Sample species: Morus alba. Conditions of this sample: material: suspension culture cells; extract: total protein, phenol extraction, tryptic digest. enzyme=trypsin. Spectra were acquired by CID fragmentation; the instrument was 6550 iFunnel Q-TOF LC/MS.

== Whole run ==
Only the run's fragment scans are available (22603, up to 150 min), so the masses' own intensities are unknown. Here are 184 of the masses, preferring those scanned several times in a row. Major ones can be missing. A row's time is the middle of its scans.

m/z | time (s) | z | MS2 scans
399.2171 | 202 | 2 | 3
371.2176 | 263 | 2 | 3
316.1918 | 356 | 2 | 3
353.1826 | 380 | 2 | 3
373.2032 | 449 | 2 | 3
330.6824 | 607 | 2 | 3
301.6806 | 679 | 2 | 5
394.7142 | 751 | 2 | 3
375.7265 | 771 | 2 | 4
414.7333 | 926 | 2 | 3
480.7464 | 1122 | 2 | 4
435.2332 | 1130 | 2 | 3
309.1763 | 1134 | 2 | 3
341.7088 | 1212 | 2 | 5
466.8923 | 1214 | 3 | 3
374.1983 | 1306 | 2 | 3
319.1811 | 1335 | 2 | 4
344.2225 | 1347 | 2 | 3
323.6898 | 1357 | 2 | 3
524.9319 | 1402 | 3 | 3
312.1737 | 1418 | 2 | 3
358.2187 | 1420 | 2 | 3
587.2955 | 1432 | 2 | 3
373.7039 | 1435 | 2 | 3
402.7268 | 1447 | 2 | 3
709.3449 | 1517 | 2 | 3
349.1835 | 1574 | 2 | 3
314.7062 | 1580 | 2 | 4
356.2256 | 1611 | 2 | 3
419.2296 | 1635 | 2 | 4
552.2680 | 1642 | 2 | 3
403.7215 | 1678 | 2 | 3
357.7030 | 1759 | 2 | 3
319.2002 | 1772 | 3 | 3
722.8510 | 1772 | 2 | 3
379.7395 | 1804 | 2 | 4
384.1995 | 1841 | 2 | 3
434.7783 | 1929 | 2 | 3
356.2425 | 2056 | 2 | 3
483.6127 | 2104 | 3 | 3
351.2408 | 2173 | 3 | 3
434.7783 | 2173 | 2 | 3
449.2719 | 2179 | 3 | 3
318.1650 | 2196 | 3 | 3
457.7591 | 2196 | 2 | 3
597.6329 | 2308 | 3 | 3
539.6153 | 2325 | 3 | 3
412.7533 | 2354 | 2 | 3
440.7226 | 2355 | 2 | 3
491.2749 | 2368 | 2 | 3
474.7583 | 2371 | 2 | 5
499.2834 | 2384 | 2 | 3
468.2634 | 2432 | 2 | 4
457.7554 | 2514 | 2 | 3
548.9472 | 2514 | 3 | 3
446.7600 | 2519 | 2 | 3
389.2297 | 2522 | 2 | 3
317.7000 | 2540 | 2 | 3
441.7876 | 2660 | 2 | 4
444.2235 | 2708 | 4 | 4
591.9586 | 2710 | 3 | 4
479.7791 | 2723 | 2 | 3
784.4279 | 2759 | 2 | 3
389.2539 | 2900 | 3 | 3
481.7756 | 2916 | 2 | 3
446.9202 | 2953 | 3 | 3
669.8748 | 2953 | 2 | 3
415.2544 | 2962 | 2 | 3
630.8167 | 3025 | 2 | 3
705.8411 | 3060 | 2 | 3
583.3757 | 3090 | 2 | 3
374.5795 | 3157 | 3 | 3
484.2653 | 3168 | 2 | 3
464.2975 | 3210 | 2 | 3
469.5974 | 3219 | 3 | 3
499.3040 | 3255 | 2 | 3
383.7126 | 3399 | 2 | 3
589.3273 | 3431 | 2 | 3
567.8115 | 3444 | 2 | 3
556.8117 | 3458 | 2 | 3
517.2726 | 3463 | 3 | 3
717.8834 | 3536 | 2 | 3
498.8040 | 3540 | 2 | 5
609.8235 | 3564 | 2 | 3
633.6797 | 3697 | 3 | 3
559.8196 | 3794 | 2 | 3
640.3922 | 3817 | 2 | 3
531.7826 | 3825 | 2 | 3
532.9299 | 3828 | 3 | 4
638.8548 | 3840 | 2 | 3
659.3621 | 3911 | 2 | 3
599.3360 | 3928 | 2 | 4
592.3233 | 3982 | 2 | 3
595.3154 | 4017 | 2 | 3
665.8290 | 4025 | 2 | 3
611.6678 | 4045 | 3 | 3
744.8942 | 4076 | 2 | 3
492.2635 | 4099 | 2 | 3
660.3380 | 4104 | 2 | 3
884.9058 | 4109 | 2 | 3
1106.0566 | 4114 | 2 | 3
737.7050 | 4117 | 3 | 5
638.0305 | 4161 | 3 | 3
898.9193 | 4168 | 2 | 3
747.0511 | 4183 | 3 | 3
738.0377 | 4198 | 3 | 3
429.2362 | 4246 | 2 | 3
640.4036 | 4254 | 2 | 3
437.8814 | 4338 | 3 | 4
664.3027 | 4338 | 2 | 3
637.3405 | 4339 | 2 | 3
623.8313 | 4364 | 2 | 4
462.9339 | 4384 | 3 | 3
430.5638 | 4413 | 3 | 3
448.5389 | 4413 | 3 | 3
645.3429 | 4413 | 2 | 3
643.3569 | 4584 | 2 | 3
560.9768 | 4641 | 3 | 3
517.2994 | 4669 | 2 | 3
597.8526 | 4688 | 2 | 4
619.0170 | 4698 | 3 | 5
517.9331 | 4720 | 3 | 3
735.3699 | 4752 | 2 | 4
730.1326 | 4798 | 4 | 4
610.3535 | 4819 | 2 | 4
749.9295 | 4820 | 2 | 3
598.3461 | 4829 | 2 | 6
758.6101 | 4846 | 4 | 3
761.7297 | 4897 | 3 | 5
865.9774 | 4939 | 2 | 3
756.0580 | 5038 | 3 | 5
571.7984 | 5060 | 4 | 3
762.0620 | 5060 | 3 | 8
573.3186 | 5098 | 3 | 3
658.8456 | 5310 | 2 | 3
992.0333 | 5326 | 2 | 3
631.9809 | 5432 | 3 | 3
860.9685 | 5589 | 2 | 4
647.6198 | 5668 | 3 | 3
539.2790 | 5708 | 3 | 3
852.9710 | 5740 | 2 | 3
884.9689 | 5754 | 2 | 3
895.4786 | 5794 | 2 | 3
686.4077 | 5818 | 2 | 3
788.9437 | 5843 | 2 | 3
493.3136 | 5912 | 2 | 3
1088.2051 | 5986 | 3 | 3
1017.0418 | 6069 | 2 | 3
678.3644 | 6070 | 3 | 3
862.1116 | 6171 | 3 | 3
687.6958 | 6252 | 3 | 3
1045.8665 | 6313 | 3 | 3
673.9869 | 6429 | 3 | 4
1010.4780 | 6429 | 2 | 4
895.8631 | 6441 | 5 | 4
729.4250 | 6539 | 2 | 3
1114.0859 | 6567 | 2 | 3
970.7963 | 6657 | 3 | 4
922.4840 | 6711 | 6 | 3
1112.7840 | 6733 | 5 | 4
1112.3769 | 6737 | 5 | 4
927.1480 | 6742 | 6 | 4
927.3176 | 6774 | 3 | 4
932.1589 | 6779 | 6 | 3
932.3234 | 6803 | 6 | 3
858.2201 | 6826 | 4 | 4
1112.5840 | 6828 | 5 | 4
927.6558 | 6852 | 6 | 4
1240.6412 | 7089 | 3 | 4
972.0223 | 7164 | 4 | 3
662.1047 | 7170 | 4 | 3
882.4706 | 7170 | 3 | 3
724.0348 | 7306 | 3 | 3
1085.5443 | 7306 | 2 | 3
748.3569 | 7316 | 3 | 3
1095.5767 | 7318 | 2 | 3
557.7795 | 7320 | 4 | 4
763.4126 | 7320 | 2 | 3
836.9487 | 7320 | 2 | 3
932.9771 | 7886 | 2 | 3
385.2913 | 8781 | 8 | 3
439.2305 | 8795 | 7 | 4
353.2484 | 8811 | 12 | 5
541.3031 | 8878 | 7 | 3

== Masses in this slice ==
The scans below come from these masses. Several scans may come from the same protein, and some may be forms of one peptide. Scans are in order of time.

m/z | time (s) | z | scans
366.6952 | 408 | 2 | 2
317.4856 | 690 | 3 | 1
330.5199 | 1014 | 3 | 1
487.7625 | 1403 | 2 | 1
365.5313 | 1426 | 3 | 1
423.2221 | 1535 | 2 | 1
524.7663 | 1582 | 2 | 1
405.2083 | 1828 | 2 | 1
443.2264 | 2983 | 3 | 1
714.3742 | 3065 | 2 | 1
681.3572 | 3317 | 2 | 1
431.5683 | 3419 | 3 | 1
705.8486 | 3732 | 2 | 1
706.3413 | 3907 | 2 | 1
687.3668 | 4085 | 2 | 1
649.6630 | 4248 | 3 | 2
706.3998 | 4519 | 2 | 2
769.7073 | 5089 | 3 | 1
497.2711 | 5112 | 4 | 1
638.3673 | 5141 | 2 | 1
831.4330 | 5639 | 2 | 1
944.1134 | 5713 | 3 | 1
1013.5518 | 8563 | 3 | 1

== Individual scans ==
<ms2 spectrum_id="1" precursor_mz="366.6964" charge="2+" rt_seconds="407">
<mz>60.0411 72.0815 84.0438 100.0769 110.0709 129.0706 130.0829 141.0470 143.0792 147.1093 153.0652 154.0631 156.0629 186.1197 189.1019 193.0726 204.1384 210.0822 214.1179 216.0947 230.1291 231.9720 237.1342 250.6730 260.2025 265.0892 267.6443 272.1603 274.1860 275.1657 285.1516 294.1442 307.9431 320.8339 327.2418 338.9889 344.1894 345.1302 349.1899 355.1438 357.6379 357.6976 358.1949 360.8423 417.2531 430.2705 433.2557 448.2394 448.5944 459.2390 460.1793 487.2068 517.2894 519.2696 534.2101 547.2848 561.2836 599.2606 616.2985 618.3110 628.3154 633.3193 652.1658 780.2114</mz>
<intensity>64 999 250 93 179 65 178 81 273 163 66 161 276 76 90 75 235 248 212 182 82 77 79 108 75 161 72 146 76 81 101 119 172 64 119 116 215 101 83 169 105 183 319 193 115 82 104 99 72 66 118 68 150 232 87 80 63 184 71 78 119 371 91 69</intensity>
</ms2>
Peak annotations: immonium V at 72.0815 | y6 at 633.3193 | y5 at 519.2696 | b2 at 214.1179 | b3 at 285.1516 | y4 at 448.2394 | y6-NH3 at 616.2985
Best hit: VNASVDK
Estimated probability: 35%
Competing matches: something else, 65%
Source protein: Putative methyltransferase (L484_005230, W9R8K0, Morus notabilis), if the peptide is right

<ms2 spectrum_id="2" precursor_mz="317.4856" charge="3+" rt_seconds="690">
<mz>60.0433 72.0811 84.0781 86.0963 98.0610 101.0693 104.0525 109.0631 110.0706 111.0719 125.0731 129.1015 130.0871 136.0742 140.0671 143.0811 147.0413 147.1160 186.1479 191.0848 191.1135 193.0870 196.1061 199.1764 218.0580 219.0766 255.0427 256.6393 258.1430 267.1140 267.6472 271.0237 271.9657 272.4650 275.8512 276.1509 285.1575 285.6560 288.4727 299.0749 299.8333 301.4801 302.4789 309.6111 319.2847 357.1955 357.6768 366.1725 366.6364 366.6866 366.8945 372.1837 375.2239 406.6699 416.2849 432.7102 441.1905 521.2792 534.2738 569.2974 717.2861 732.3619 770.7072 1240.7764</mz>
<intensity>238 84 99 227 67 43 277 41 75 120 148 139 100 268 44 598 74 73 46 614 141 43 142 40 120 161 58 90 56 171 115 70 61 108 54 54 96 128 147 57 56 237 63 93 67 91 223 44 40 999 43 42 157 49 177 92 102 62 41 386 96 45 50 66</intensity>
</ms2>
Peak annotations: y6++ at 366.6866 | a2 at 191.0848 | y5 at 569.2974 | immonium M at 104.0525 | immonium Y at 136.0742 | a1 at 60.0433 | y6-H2O++ at 357.6768 | b2 at 219.0766 | y3 at 375.2239 | y7+++ at 288.4727 | y1-H2O at 129.1015 | y1-NH3 at 130.0871 | y5++ at 285.1575 | y4++ at 256.6393 | immonium V at 72.0811 | immonium H at 110.0706 | y2-H2O at 258.1430 | y2 at 276.1509 | y6 at 732.3619 | internal HVE at 366.1725
Best hit: SMYGHVEK
Estimated probability: 95%
Source protein: NAD(P)H dehydrogenase (quinone) (L484_002936, W9SHP8, Morus notabilis)

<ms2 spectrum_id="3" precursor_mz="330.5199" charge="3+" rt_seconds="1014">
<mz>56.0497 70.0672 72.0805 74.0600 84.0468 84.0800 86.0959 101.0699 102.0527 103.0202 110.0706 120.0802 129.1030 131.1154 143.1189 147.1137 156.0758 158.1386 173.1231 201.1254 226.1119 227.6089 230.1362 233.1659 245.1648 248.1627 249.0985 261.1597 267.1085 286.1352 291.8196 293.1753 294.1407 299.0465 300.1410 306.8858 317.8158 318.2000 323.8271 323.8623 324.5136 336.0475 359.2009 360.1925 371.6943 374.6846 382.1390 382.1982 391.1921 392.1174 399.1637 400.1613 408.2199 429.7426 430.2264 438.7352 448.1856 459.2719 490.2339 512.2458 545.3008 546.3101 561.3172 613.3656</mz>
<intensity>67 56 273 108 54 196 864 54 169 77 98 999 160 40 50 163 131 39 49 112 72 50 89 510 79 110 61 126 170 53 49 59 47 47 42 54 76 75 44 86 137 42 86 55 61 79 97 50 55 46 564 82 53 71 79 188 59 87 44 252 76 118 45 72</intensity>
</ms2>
Peak annotations: immonium L/I at 86.0959 | immonium K-NH3 at 84.0800 | y7++ at 438.7352 | y1 at 147.1137 | y1-H2O at 129.1030 | precursor-H2O+++ at 324.5136 | y2 at 248.1627 | y1++ at 74.0600 | y7-NH3++ at 430.2264 | y6++ at 374.6846 | b5 at 613.3656
Best hit: IKIEEETK
Estimated probability: 85%
Competing matches: something else, 15%
Source protein: CS domain-containing protein (L484_006823, W9RP37, Morus notabilis)

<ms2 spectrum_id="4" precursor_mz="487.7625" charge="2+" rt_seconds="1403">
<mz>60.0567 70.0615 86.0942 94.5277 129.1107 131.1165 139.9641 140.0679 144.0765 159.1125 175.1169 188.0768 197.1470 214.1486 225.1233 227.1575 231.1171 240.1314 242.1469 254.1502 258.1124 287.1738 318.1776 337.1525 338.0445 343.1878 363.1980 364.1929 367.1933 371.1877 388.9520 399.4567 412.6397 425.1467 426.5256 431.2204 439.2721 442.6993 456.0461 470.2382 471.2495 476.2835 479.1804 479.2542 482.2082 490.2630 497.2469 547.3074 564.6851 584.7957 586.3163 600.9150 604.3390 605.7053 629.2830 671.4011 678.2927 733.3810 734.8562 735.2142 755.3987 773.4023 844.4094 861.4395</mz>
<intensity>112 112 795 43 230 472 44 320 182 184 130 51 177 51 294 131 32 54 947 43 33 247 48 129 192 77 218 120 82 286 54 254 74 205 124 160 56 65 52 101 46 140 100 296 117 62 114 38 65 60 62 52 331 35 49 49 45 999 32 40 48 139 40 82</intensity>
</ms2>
Peak annotations: y7 at 733.3810 | b2 at 242.1469 | immonium L/I at 86.0942 | y6 at 604.3390 | precursor-NH3++ at 479.2542 | b2-NH3 at 225.1233 | b3 at 371.1877 | y3 at 363.1980 | y8++ at 431.2204 | y4 at 476.2835 | y1 at 175.1169 | y7++ at 367.1933 | y8 at 861.4395 | y6-H2O at 586.3163 | y8-NH3 at 844.4094 | y5 at 547.3074
Best hit: LQEGALSTR
Estimated probability: 90%
Source protein: Periplasmic beta-glucosidase (L484_014729, W9QEU9, Morus notabilis)

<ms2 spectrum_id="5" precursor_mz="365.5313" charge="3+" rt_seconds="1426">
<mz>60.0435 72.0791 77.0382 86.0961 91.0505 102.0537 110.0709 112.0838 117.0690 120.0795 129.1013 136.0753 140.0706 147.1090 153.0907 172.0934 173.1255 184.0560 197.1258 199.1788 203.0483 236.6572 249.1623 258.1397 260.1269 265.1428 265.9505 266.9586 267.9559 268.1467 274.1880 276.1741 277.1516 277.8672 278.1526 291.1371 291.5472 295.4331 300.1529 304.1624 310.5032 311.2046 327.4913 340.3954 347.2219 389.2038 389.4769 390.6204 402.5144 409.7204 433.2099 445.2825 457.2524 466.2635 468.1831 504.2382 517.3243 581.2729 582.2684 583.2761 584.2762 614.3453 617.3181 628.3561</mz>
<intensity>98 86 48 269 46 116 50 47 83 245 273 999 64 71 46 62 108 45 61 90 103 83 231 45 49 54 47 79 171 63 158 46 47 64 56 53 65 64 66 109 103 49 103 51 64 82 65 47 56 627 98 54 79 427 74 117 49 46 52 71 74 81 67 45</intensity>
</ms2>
Peak annotations: immonium Y at 136.0753 | y7++ at 409.7204 | y8++ at 466.2635 | immonium L/I at 86.0961 | a2 at 249.1623 | immonium E at 102.0537 | y2 at 304.1624 | y3 at 433.2099 | immonium S at 60.0435 | y8-H2O++ at 457.2524 | b2 at 277.1516
Best hit: YLSGLKEER
Estimated probability: 75%
Competing matches: something else, 25%
Source protein: 6-phosphogluconate dehydrogenase, decarboxylating (L484_012090, W9S0V2, Morus notabilis), if the peptide is right

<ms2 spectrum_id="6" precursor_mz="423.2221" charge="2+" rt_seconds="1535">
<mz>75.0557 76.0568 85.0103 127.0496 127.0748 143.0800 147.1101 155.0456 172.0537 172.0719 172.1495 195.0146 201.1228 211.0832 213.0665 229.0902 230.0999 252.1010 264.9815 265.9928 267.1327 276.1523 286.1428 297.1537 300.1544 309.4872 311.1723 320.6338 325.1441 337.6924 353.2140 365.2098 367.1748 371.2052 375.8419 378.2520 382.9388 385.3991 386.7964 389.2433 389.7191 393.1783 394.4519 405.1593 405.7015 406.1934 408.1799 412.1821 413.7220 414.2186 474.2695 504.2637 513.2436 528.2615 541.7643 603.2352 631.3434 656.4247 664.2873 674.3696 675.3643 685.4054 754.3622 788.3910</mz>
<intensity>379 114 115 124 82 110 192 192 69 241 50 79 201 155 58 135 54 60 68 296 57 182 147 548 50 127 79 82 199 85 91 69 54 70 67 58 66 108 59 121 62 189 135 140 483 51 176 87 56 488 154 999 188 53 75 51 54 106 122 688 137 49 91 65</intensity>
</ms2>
Peak annotations: y4 at 504.2637 | y6 at 674.3696 | precursor-H2O++ at 414.2186 | b2 at 172.0719 | y1 at 147.1101 | b2-NH3 at 155.0456 | y2 at 276.1523 | b3-H2O at 211.0832 | b3 at 229.0902 | y3 at 389.2433 | y6++ at 337.6924
Best hit: GNGLDLEK
Estimated probability: 95%
Source protein: CS domain-containing protein (L484_006823, W9RP37, Morus notabilis)

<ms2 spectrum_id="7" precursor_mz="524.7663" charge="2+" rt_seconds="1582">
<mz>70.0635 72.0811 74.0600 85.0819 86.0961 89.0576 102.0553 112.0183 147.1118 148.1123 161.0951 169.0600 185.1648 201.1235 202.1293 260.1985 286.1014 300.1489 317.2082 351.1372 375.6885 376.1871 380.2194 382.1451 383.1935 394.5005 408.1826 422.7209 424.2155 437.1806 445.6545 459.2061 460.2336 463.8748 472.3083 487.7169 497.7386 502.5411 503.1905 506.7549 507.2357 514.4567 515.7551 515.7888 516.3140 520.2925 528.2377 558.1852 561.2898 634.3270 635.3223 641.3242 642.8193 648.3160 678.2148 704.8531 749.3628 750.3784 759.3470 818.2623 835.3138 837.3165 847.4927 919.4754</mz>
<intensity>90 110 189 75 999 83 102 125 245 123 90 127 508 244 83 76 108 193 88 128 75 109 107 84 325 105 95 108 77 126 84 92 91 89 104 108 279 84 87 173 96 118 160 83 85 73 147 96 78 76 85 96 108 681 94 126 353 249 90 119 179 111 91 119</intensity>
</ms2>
Peak annotations: immonium L/I at 86.0961 | y6 at 648.3160 | y7 at 749.3628 | b4-H2O at 383.1935 | y1 at 147.1118 | b3 at 300.1489 | immonium T at 74.0600 | precursor-H2O++ at 515.7551 | b2-H2O at 169.0600 | y9 at 919.4754 | y8-H2O++ at 422.7209 | a1 at 102.0553 | y9++ at 460.2336 | y5 at 561.2898 | y2 at 260.1985
Best hit: EGLTSDEGIK
Estimated probability: 90%
Source protein: Proteasome subunit beta (L484_017699, W9SWZ3, Morus notabilis)

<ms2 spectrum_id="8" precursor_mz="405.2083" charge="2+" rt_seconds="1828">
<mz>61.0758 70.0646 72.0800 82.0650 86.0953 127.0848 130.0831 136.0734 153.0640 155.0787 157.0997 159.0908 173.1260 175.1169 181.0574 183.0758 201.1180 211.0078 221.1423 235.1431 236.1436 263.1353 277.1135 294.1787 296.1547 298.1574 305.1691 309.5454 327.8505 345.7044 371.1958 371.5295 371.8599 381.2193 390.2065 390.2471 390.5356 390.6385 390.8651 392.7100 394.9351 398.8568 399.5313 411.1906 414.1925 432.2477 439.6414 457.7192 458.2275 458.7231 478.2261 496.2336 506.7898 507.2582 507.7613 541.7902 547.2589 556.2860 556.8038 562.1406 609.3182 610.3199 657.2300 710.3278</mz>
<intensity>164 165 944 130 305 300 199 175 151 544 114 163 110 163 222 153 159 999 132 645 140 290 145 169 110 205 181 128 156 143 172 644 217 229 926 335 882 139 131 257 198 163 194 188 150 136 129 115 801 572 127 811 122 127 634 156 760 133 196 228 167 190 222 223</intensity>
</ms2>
Peak annotations: y4 at 496.2336 | immonium L/I at 86.0953 | y3 at 381.2193 | y1-NH3 at 130.0831 | b4-H2O at 411.1906 | y5++ at 305.1691 | y2 at 294.1787 | y5 at 609.3182 | b2-H2O at 183.0758 | y4-H2O at 478.2261 | b3-H2O at 296.1547
Best hit: EALDSFK
Estimated probability: 65%
Competing matches: something else, 35%
Source protein: Protein FATTY ACID EXPORT 3 (L484_012021, W9QS60, Morus notabilis), if the peptide is right

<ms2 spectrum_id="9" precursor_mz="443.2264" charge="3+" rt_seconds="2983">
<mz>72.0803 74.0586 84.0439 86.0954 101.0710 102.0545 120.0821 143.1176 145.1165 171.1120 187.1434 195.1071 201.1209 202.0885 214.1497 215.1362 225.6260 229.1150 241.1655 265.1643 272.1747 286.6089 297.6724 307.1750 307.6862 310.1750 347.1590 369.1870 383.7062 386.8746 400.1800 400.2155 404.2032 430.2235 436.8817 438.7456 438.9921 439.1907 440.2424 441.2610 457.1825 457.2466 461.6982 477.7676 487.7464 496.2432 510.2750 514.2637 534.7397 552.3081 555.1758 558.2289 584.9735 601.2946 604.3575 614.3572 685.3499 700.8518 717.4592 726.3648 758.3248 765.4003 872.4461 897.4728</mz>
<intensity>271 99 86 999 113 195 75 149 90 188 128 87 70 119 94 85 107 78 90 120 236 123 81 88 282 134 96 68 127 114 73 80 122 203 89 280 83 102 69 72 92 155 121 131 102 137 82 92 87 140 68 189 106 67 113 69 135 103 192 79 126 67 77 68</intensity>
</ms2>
Peak annotations: immonium L/I at 86.0954 | immonium V at 72.0803 | a1 at 102.0545 | y3 at 457.2466 | b4-H2O at 496.2432 | y5 at 685.3499 | y2 at 310.1750 | b6 at 758.3248 | y1++ at 74.0586 | b4 at 514.2637 | immonium E-H2O at 84.0439 | immonium F at 120.0821
Best hit: EREVEDLFYK
Estimated probability: 50%
Competing matches: something else, 50%
Source protein: Pre-mRNA-splicing factor SF2 (L484_006187, W9S4L6, Morus notabilis), if the peptide is right

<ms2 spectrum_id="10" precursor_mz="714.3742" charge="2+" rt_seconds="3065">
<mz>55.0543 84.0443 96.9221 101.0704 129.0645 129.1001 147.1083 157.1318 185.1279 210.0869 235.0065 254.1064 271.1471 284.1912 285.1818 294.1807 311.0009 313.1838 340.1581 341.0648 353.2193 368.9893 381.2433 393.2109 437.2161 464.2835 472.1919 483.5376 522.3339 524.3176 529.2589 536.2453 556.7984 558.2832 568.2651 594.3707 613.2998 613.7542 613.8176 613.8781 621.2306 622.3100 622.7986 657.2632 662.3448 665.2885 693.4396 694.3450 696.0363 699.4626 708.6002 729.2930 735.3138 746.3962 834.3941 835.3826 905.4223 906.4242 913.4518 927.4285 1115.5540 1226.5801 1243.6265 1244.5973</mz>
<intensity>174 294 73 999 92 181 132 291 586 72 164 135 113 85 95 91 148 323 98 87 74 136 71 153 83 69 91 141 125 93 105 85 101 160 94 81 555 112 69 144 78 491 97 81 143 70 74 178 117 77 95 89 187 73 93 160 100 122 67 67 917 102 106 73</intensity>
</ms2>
Peak annotations: immonium Q at 101.0704 | y11 at 1115.5540 | b2 at 185.1279 | y12-H2O++ at 613.2998 | y12++ at 622.3100 | b3 at 313.1838 | immonium E-H2O at 84.0443 | a2 at 157.1318 | y7 at 735.3138 | y11++ at 558.2832 | b4-NH3 at 393.2109 | y12 at 1243.6265 | y12-NH3 at 1226.5801 | y9 at 905.4223 | y8 at 834.3941 | b6 at 594.3707 | b7 at 693.4396
Best hit: ALQPLAVAEGSEDK
Estimated probability: 90%
Source protein: ATP-dependent Clp protease proteolytic subunit (L484_009738, W9QCW7, Morus notabilis)

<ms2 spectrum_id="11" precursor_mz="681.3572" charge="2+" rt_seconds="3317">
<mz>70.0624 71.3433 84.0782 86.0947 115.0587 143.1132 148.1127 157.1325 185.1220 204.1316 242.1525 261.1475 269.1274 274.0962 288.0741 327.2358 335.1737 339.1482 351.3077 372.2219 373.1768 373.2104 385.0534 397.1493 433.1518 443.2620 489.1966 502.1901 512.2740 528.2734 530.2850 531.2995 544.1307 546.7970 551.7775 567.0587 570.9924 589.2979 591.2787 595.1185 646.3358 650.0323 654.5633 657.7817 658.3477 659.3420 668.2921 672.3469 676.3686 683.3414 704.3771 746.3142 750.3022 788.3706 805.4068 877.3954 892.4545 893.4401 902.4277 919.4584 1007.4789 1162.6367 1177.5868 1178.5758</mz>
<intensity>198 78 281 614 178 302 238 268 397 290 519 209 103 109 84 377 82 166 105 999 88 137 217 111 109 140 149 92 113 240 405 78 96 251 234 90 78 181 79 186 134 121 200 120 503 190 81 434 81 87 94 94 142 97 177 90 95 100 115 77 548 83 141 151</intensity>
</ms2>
Peak annotations: y4 at 372.2219 | immonium L/I at 86.0947 | y11 at 1007.4789 | b3 at 242.1525 | y8 at 658.3477 | precursor-H2O++ at 672.3469 | y6 at 530.2850 | y2 at 204.1316 | a2 at 157.1325 | y12-H2O++ at 551.7775 | immonium P at 70.0624 | y13++ at 589.2979 | y9 at 805.4068 | y13 at 1177.5868 | y5 at 443.2620 | b10-NH3 at 902.4277 | y6-H2O at 512.2740 | y10 at 892.4545 | b10 at 919.4584
Best hit: AIGIN[Deamidated]SFGASAPAGK
Estimated probability: 98%
Source protein: transketolase (L484_025582, W9RGS5, Morus notabilis)

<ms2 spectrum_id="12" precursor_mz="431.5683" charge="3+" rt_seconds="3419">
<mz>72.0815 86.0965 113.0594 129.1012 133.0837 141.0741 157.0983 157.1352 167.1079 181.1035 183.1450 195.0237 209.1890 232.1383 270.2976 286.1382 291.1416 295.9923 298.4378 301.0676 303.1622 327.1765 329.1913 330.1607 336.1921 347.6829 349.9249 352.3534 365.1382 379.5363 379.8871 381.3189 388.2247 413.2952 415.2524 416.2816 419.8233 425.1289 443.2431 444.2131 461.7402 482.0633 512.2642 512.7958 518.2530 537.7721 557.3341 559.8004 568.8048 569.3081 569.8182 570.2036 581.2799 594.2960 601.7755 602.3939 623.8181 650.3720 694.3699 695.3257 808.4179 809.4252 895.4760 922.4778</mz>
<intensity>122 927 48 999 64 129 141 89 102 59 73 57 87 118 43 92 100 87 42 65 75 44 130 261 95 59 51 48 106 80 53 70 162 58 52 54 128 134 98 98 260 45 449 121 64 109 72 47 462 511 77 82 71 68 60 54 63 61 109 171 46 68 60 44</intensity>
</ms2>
Peak annotations: a2 at 129.1012 | immonium L/I at 86.0965 | y10++ isotope at 569.3081 | y10++ at 568.8048 | y9++ at 512.2642 | y8++ at 461.7402 | b2 at 157.0983 | y3 at 329.1913 | immonium V at 72.0815 | y2 at 232.1383 | y6 at 694.3699 | y5++ at 291.1416 | y4 at 444.2131 | y5 at 581.2799 | y6++ at 347.6829 | b11++ at 559.8004 | y8 at 922.4778
Best hit: GVITDIIHDPGR
Estimated probability: 99%
Source protein: 60S ribosomal protein L8 (L484_026700, W9T0U7, Morus notabilis)

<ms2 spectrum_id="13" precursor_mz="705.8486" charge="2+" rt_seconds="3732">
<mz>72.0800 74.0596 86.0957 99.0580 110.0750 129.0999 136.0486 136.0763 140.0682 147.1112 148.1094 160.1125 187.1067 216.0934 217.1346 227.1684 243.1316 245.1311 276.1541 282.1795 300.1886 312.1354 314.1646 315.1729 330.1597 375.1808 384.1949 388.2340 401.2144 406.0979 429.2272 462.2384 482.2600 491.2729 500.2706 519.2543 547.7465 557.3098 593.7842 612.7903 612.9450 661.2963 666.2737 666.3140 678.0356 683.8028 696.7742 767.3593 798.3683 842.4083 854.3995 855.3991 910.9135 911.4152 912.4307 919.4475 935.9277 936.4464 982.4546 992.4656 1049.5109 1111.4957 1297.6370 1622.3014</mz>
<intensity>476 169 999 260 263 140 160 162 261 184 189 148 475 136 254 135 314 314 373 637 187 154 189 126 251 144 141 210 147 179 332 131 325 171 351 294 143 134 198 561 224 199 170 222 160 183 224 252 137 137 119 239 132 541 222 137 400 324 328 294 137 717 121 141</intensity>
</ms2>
Peak annotations: immonium L/I at 86.0957 | y10 at 1111.4957 | b3-H2O at 282.1795 | y11++ at 612.7903 | y8 at 911.4152 | immonium V at 72.0800 | b2 at 187.1067 | y2 at 276.1541 | b5 at 500.2706 | b4 at 429.2272 | y9 at 982.4546 | b5-H2O at 482.2600 | internal IE at 243.1316 | y4 at 519.2543 | y6 at 767.3593 | y5 at 666.3140 | b3 at 300.1886 | y1 at 147.1112 | immonium T at 74.0596 | y6-H2O++ at 375.1808 | y10-NH3++ at 547.7465 | y6++ at 384.1949 | y1-H2O at 129.0999 | y3 at 462.2384 | y7 at 854.3995
Best hit: VSIEAGSTFGWEK
Estimated probability: 99%
Source protein: transketolase (L484_025582, W9RGS5, Morus notabilis)

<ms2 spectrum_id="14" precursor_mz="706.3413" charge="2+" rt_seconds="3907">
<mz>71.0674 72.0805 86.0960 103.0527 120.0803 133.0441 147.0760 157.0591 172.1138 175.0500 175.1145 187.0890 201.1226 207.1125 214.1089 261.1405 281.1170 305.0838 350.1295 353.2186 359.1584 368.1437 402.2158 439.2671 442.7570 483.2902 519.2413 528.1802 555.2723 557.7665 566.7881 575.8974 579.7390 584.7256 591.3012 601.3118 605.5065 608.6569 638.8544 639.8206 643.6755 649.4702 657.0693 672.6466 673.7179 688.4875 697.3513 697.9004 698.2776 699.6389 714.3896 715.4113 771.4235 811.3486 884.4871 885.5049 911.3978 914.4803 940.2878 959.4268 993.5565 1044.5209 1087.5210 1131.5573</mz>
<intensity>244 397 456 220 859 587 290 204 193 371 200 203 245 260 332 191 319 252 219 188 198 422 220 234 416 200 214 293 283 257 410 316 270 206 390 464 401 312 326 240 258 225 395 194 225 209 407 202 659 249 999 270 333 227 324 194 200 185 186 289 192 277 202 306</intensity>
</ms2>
Peak annotations: b6 at 714.3896 | immonium F at 120.0803 | y6 at 698.2776 | immonium C(cam) at 133.0441 | b5 at 601.3118 | immonium L/I at 86.0960 | y3 at 368.1437 | b8++ at 442.7570 | b7 at 771.4235 | b8 at 884.4871 | y2 at 281.1170 | b10 at 1131.5573 | y4 at 528.1802 | b9 at 1044.5209 | b10-NH3++ at 557.7665 | b11++ at 639.8206 | b3 at 402.2158 | y3-H2O at 350.1295
Best hit: KIC[Carbamidomethyl]AQIGLC[Carbamidomethyl]SFD
Estimated probability: 99%
Source protein: Aspartic proteinase (L484_008067, W9RRG4, Morus notabilis)

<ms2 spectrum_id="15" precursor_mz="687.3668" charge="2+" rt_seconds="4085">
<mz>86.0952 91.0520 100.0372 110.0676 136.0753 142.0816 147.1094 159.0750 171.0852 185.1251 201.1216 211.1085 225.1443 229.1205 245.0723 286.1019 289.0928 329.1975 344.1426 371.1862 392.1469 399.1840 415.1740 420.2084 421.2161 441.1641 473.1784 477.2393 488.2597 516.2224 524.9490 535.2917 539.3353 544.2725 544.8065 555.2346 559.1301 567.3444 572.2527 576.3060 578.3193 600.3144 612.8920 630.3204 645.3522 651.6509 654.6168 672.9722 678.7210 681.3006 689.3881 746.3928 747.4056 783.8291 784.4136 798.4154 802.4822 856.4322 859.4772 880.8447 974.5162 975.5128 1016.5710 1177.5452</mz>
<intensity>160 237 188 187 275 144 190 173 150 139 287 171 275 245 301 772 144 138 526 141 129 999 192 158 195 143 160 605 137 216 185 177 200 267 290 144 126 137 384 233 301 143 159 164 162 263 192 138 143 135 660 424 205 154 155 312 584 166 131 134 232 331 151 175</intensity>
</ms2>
Peak annotations: y7 at 689.3881 | y5 at 477.2393 | y8 at 802.4822 | b3 at 344.1426 | b5 at 572.2527 | b7 at 798.4154 | a2 at 201.1216 | b2 at 229.1205 | y6 at 576.3060 | b2-H2O at 211.1085 | b4 at 473.1784 | immonium L/I at 86.0952
Best hit: DLDEVILVGGSTR
Estimated probability: 99%
Source protein: Stromal 70 kDa heat shock-related protein (L484_002330, W9R0D5, Morus notabilis)

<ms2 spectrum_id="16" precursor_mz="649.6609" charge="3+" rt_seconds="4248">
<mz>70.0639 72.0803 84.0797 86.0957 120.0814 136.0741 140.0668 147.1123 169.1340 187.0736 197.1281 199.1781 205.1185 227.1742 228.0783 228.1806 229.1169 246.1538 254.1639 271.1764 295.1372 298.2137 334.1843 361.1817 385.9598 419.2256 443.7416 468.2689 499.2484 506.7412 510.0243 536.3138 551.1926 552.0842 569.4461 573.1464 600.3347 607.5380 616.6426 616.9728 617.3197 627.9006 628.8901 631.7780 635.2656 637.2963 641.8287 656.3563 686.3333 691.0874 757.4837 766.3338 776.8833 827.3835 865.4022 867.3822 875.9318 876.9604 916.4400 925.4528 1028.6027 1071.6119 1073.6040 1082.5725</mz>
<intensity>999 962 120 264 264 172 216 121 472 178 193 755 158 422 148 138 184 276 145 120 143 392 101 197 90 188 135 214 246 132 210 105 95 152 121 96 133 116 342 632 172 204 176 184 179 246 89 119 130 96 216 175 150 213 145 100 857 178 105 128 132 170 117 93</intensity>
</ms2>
Peak annotations: immonium P at 70.0639 | immonium V at 72.0803 | y15++ at 875.9318 | y16+++ isotope at 616.9728 | a2 at 169.1340 | y16+++ at 616.6426 | y2 at 246.1538 | immonium F at 120.0814 | y5 at 637.2963 | y3 at 361.1817 | b2 at 197.1281 | y6 at 766.3338 | immonium Y at 136.0741 | y7 at 865.4022 | y8++ at 506.7412 | b10 at 1082.5725
Best hit: VPPRPPGYAFVEFEDAR
Estimated probability: 90%
Source protein: Pre-mRNA-splicing factor SF2 (L484_006187, W9S4L6, Morus notabilis)

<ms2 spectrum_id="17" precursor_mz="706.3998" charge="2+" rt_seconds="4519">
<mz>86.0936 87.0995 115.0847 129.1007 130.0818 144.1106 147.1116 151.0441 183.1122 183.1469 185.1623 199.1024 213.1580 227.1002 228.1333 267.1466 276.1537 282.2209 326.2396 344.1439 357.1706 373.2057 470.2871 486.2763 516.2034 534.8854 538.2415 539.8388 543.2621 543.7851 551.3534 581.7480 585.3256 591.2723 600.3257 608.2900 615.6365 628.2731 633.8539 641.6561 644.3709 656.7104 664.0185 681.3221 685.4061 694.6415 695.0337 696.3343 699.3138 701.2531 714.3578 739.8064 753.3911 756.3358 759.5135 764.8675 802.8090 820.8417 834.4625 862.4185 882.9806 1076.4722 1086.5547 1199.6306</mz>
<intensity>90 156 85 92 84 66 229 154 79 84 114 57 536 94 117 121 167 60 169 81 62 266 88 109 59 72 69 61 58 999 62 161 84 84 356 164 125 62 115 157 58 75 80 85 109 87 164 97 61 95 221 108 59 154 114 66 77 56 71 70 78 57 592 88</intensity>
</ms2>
Peak annotations: y9++ at 543.7851 | y9 at 1086.5547 | b2 at 213.1580 | y5 at 600.3257 | y3 at 373.2057 | y1 at 147.1116 | b3 at 326.2396 | y2 at 276.1537 | internal NL at 228.1333 | a2 at 185.1623 | internal PE at 227.1002 | y1-H2O at 129.1007 | immonium L/I at 86.0936 | y10 at 1199.6306 | b5 at 551.3534
Best hit: LVLPQFNNLPEK
Estimated probability: 99%
Source protein: 2-oxoadipate dioxygenase/decarboxylase (L484_021088, W9R1L8, Morus notabilis)

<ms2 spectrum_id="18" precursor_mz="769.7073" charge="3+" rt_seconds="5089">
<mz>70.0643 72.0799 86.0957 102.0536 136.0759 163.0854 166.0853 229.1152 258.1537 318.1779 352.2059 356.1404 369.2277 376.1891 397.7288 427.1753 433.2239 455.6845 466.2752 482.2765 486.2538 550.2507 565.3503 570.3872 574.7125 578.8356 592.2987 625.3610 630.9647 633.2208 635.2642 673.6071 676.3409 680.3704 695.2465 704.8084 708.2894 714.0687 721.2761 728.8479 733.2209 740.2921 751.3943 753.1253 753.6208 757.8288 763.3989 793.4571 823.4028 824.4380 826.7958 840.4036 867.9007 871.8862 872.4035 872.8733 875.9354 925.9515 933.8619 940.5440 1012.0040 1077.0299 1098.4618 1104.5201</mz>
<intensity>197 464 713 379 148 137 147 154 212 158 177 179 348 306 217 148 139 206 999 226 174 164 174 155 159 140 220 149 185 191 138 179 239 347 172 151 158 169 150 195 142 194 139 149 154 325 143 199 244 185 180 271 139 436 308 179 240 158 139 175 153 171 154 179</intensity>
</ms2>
Peak annotations: no assignments
Best hit: no reliable match

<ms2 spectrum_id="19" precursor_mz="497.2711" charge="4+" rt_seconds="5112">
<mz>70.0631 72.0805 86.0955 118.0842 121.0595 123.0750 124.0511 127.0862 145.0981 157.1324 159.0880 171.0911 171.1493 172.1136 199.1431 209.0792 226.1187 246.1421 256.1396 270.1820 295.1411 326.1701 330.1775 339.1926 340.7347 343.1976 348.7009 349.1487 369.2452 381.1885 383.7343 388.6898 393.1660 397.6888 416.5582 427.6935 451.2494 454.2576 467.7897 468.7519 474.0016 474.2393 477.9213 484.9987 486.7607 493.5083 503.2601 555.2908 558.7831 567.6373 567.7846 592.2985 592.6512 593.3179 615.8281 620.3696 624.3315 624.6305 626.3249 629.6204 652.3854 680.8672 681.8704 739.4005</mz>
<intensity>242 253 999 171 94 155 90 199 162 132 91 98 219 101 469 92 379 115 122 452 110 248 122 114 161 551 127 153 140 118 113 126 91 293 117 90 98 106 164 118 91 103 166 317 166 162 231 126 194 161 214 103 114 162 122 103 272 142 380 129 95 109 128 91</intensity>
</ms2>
Peak annotations: no assignments
Best hit: unidentified

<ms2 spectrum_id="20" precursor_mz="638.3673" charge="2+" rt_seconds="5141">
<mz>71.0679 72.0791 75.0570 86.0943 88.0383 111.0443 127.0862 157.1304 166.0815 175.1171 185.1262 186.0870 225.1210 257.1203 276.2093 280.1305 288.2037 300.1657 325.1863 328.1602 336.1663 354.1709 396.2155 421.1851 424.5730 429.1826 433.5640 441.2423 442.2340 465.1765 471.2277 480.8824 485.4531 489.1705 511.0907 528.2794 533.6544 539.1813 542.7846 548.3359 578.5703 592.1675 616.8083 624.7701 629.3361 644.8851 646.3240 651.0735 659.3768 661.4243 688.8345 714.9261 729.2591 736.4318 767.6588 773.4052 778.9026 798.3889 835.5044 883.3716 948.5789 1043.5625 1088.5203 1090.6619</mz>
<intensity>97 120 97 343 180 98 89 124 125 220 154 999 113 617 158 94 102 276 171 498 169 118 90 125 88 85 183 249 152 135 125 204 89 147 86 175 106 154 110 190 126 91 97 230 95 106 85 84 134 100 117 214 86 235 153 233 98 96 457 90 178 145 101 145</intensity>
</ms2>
Peak annotations: b2 at 186.0870 | b3 at 257.1203 | b4 at 328.1602 | y7 at 835.5044 | immonium L/I at 86.0943 | a4 at 300.1657 | b5 at 441.2423 | y1 at 175.1171 | y8 at 948.5789 | b6 at 528.2794 | y10 at 1090.6619 | y2 at 288.2037
Best hit: GQAAISSIIFLR
Estimated probability: 90%
Source protein: Protein FATTY ACID EXPORT 3 (L484_012021, W9QS60, Morus notabilis)

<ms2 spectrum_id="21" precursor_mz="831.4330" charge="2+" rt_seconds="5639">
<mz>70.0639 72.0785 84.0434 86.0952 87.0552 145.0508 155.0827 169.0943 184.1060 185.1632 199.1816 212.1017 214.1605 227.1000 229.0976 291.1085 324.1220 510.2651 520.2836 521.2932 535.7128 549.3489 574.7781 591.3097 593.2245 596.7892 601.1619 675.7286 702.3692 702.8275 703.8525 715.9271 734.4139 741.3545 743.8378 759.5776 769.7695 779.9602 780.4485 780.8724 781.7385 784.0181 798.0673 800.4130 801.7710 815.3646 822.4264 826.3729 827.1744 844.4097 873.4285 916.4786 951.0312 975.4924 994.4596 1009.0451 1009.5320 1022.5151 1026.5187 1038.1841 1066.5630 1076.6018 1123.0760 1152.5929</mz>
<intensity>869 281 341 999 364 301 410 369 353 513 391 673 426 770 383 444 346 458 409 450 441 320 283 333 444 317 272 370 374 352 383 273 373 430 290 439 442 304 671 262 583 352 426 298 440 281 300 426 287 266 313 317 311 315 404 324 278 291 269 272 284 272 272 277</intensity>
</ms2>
Peak annotations: immonium L/I at 86.0952 | immonium P at 70.0639 | b2 at 212.1017 | b5 at 510.2651 | a1 at 87.0552 | a2 at 184.1060 | immonium E-H2O at 84.0434 | y5 at 591.3097 | precursor-H2O++ at 822.4264 | immonium V at 72.0785 | y10 at 1152.5929
Best hit: NPNLASLFVDPEFAK
Estimated probability: 60%
Competing matches: something else, 40%
Source protein: 6-phosphogluconate dehydrogenase, decarboxylating (L484_012090, W9S0V2, Morus notabilis), if the peptide is right

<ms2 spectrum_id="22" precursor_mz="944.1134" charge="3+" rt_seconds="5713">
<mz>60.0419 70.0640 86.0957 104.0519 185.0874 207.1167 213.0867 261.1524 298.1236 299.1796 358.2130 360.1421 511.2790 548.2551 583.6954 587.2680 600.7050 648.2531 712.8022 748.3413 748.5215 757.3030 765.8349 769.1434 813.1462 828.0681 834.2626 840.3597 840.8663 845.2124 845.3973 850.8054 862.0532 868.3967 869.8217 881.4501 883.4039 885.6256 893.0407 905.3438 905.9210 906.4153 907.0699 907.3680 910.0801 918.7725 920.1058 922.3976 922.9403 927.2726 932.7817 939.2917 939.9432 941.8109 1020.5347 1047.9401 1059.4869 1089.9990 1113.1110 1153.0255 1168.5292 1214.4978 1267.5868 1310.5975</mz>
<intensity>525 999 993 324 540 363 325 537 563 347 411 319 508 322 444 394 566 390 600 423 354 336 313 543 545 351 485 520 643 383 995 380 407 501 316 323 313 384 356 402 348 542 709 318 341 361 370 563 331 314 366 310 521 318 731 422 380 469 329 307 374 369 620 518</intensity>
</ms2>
Peak annotations: immonium P at 70.0640 | immonium L/I at 86.0957 | y10 at 1020.5347 | y27+++ at 906.4153 | y3 at 261.1524 | y26++ at 1310.5975 | immonium M at 104.0519 | y23++ at 1153.0255
Best hit: LPSPMGESAVDC[Carbamidomethyl]GSLSSLPDVSFTIGGK plus a sodium ion in place of a proton (+21.982 Da), site not determined
Estimated probability: 40%
Competing matches: something else, 60%
Source protein: Aspartic proteinase (L484_008067, W9RRG4, Morus notabilis), if the peptide is right

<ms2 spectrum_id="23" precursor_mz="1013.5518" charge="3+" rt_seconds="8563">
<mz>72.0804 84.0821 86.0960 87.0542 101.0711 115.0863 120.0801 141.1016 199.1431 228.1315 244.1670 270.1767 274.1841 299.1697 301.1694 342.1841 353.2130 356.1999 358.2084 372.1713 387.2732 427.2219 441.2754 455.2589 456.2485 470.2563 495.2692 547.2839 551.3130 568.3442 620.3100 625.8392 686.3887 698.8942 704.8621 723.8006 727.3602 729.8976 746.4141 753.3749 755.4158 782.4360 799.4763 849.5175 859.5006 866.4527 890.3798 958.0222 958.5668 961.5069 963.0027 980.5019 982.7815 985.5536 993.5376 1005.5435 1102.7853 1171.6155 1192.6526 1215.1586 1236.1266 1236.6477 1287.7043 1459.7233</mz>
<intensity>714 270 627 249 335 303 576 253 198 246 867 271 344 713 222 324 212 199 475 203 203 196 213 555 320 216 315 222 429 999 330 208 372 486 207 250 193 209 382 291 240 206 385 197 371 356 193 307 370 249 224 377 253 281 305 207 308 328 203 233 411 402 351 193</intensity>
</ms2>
Peak annotations: immonium V at 72.0804 | b3 at 299.1697 | immonium L/I at 86.0960 | immonium F at 120.0801 | b13++ at 698.8942 | y23++ at 1236.6477 | y7 at 799.4763 | b14-H2O++ at 746.4141 | b9 at 980.5019 | y6 at 686.3887 | y2 at 274.1841 | immonium Q at 101.0711 | y10 at 1171.6155 | y8 at 985.5536 | immonium N at 87.0542 | b14++ at 755.4158 | b19++ at 963.0027 | b15-NH3++ at 782.4360 | y3 at 387.2732 | b11 at 1192.6526
Best hit: LGQPK[Carbamyl]DVAQLVGFLATDAGEWINGQIVR
Estimated probability: 30%
Competing matches: something else, 70%
Source protein: fructose-bisphosphate aldolase (L484_022958, W9RFS1, Morus notabilis), if the peptide is right

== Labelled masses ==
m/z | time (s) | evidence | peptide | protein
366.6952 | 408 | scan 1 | VNASVDK (only a guess) | Putative methyltransferase (W9R8K0), if the peptide is right
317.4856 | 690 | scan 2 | SMYGHVEK | NAD(P)H dehydrogenase (quinone) (W9SHP8)
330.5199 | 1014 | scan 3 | IKIEEETK | CS domain-containing protein (W9RP37)
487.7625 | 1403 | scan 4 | LQEGALSTR | Periplasmic beta-glucosidase (W9QEU9)
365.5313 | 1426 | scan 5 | YLSGLKEER (uncertain) | 6-phosphogluconate dehydrogenase, decarboxylating (W9S0V2), if the peptide is right
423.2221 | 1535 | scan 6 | GNGLDLEK | CS domain-containing protein (W9RP37)
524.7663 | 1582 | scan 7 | EGLTSDEGIK | Proteasome subunit beta (W9SWZ3)
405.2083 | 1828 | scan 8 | EALDSFK (uncertain) | Protein FATTY ACID EXPORT 3 (W9QS60), if the peptide is right
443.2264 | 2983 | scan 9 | EREVEDLFYK (uncertain) | Pre-mRNA-splicing factor SF2 (W9S4L6), if the peptide is right
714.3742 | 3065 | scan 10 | ALQPLAVAEGSEDK | ATP-dependent Clp protease proteolytic subunit (W9QCW7)
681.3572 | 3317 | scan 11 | AIGIN[Deamidated]SFGASAPAGK | transketolase (W9RGS5)
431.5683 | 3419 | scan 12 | GVITDIIHDPGR | 60S ribosomal protein L8 (W9T0U7)
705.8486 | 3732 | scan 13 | VSIEAGSTFGWEK | transketolase (W9RGS5)
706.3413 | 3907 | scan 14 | KIC[Carbamidomethyl]AQIGLC[Carbamidomethyl]SFD | Aspartic proteinase (W9RRG4)
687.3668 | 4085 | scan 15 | DLDEVILVGGSTR | Stromal 70 kDa heat shock-related protein (W9R0D5)
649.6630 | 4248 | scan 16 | VPPRPPGYAFVEFEDAR | Pre-mRNA-splicing factor SF2 (W9S4L6)
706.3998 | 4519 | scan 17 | LVLPQFNNLPEK | 2-oxoadipate dioxygenase/decarboxylase (W9R1L8)
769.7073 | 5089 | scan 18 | unassigned | -
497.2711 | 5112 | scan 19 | unassigned | -
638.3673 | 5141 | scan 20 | GQAAISSIIFLR | Protein FATTY ACID EXPORT 3 (W9QS60)
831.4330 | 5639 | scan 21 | NPNLASLFVDPEFAK (uncertain) | 6-phosphogluconate dehydrogenase, decarboxylating (W9S0V2), if the peptide is right
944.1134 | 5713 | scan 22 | LPSPMGESAVDC[Carbamidomethyl]GSLSSLPDVSFTIGGK plus a sodium ion in place of a proton (+21.982 Da), site not determined (only a guess) | Aspartic proteinase (W9RRG4), if the peptide is right
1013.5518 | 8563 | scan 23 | LGQPK[Carbamyl]DVAQLVGFLATDAGEWINGQIVR (only a guess) | fructose-bisphosphate aldolase (W9RFS1), if the peptide is right

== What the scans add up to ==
- Scans 3 and 6: 2 peptides of CS domain-containing protein (L484_006823, W9RP37, Morus notabilis). These scans cover residues 83-90 and 145-152 of its 310 residues.
- Scans 11 and 13: 2 peptides of transketolase (L484_025582, W9RGS5, Morus notabilis). These scans cover residues 692-704 and 712-726 of its 746 residues.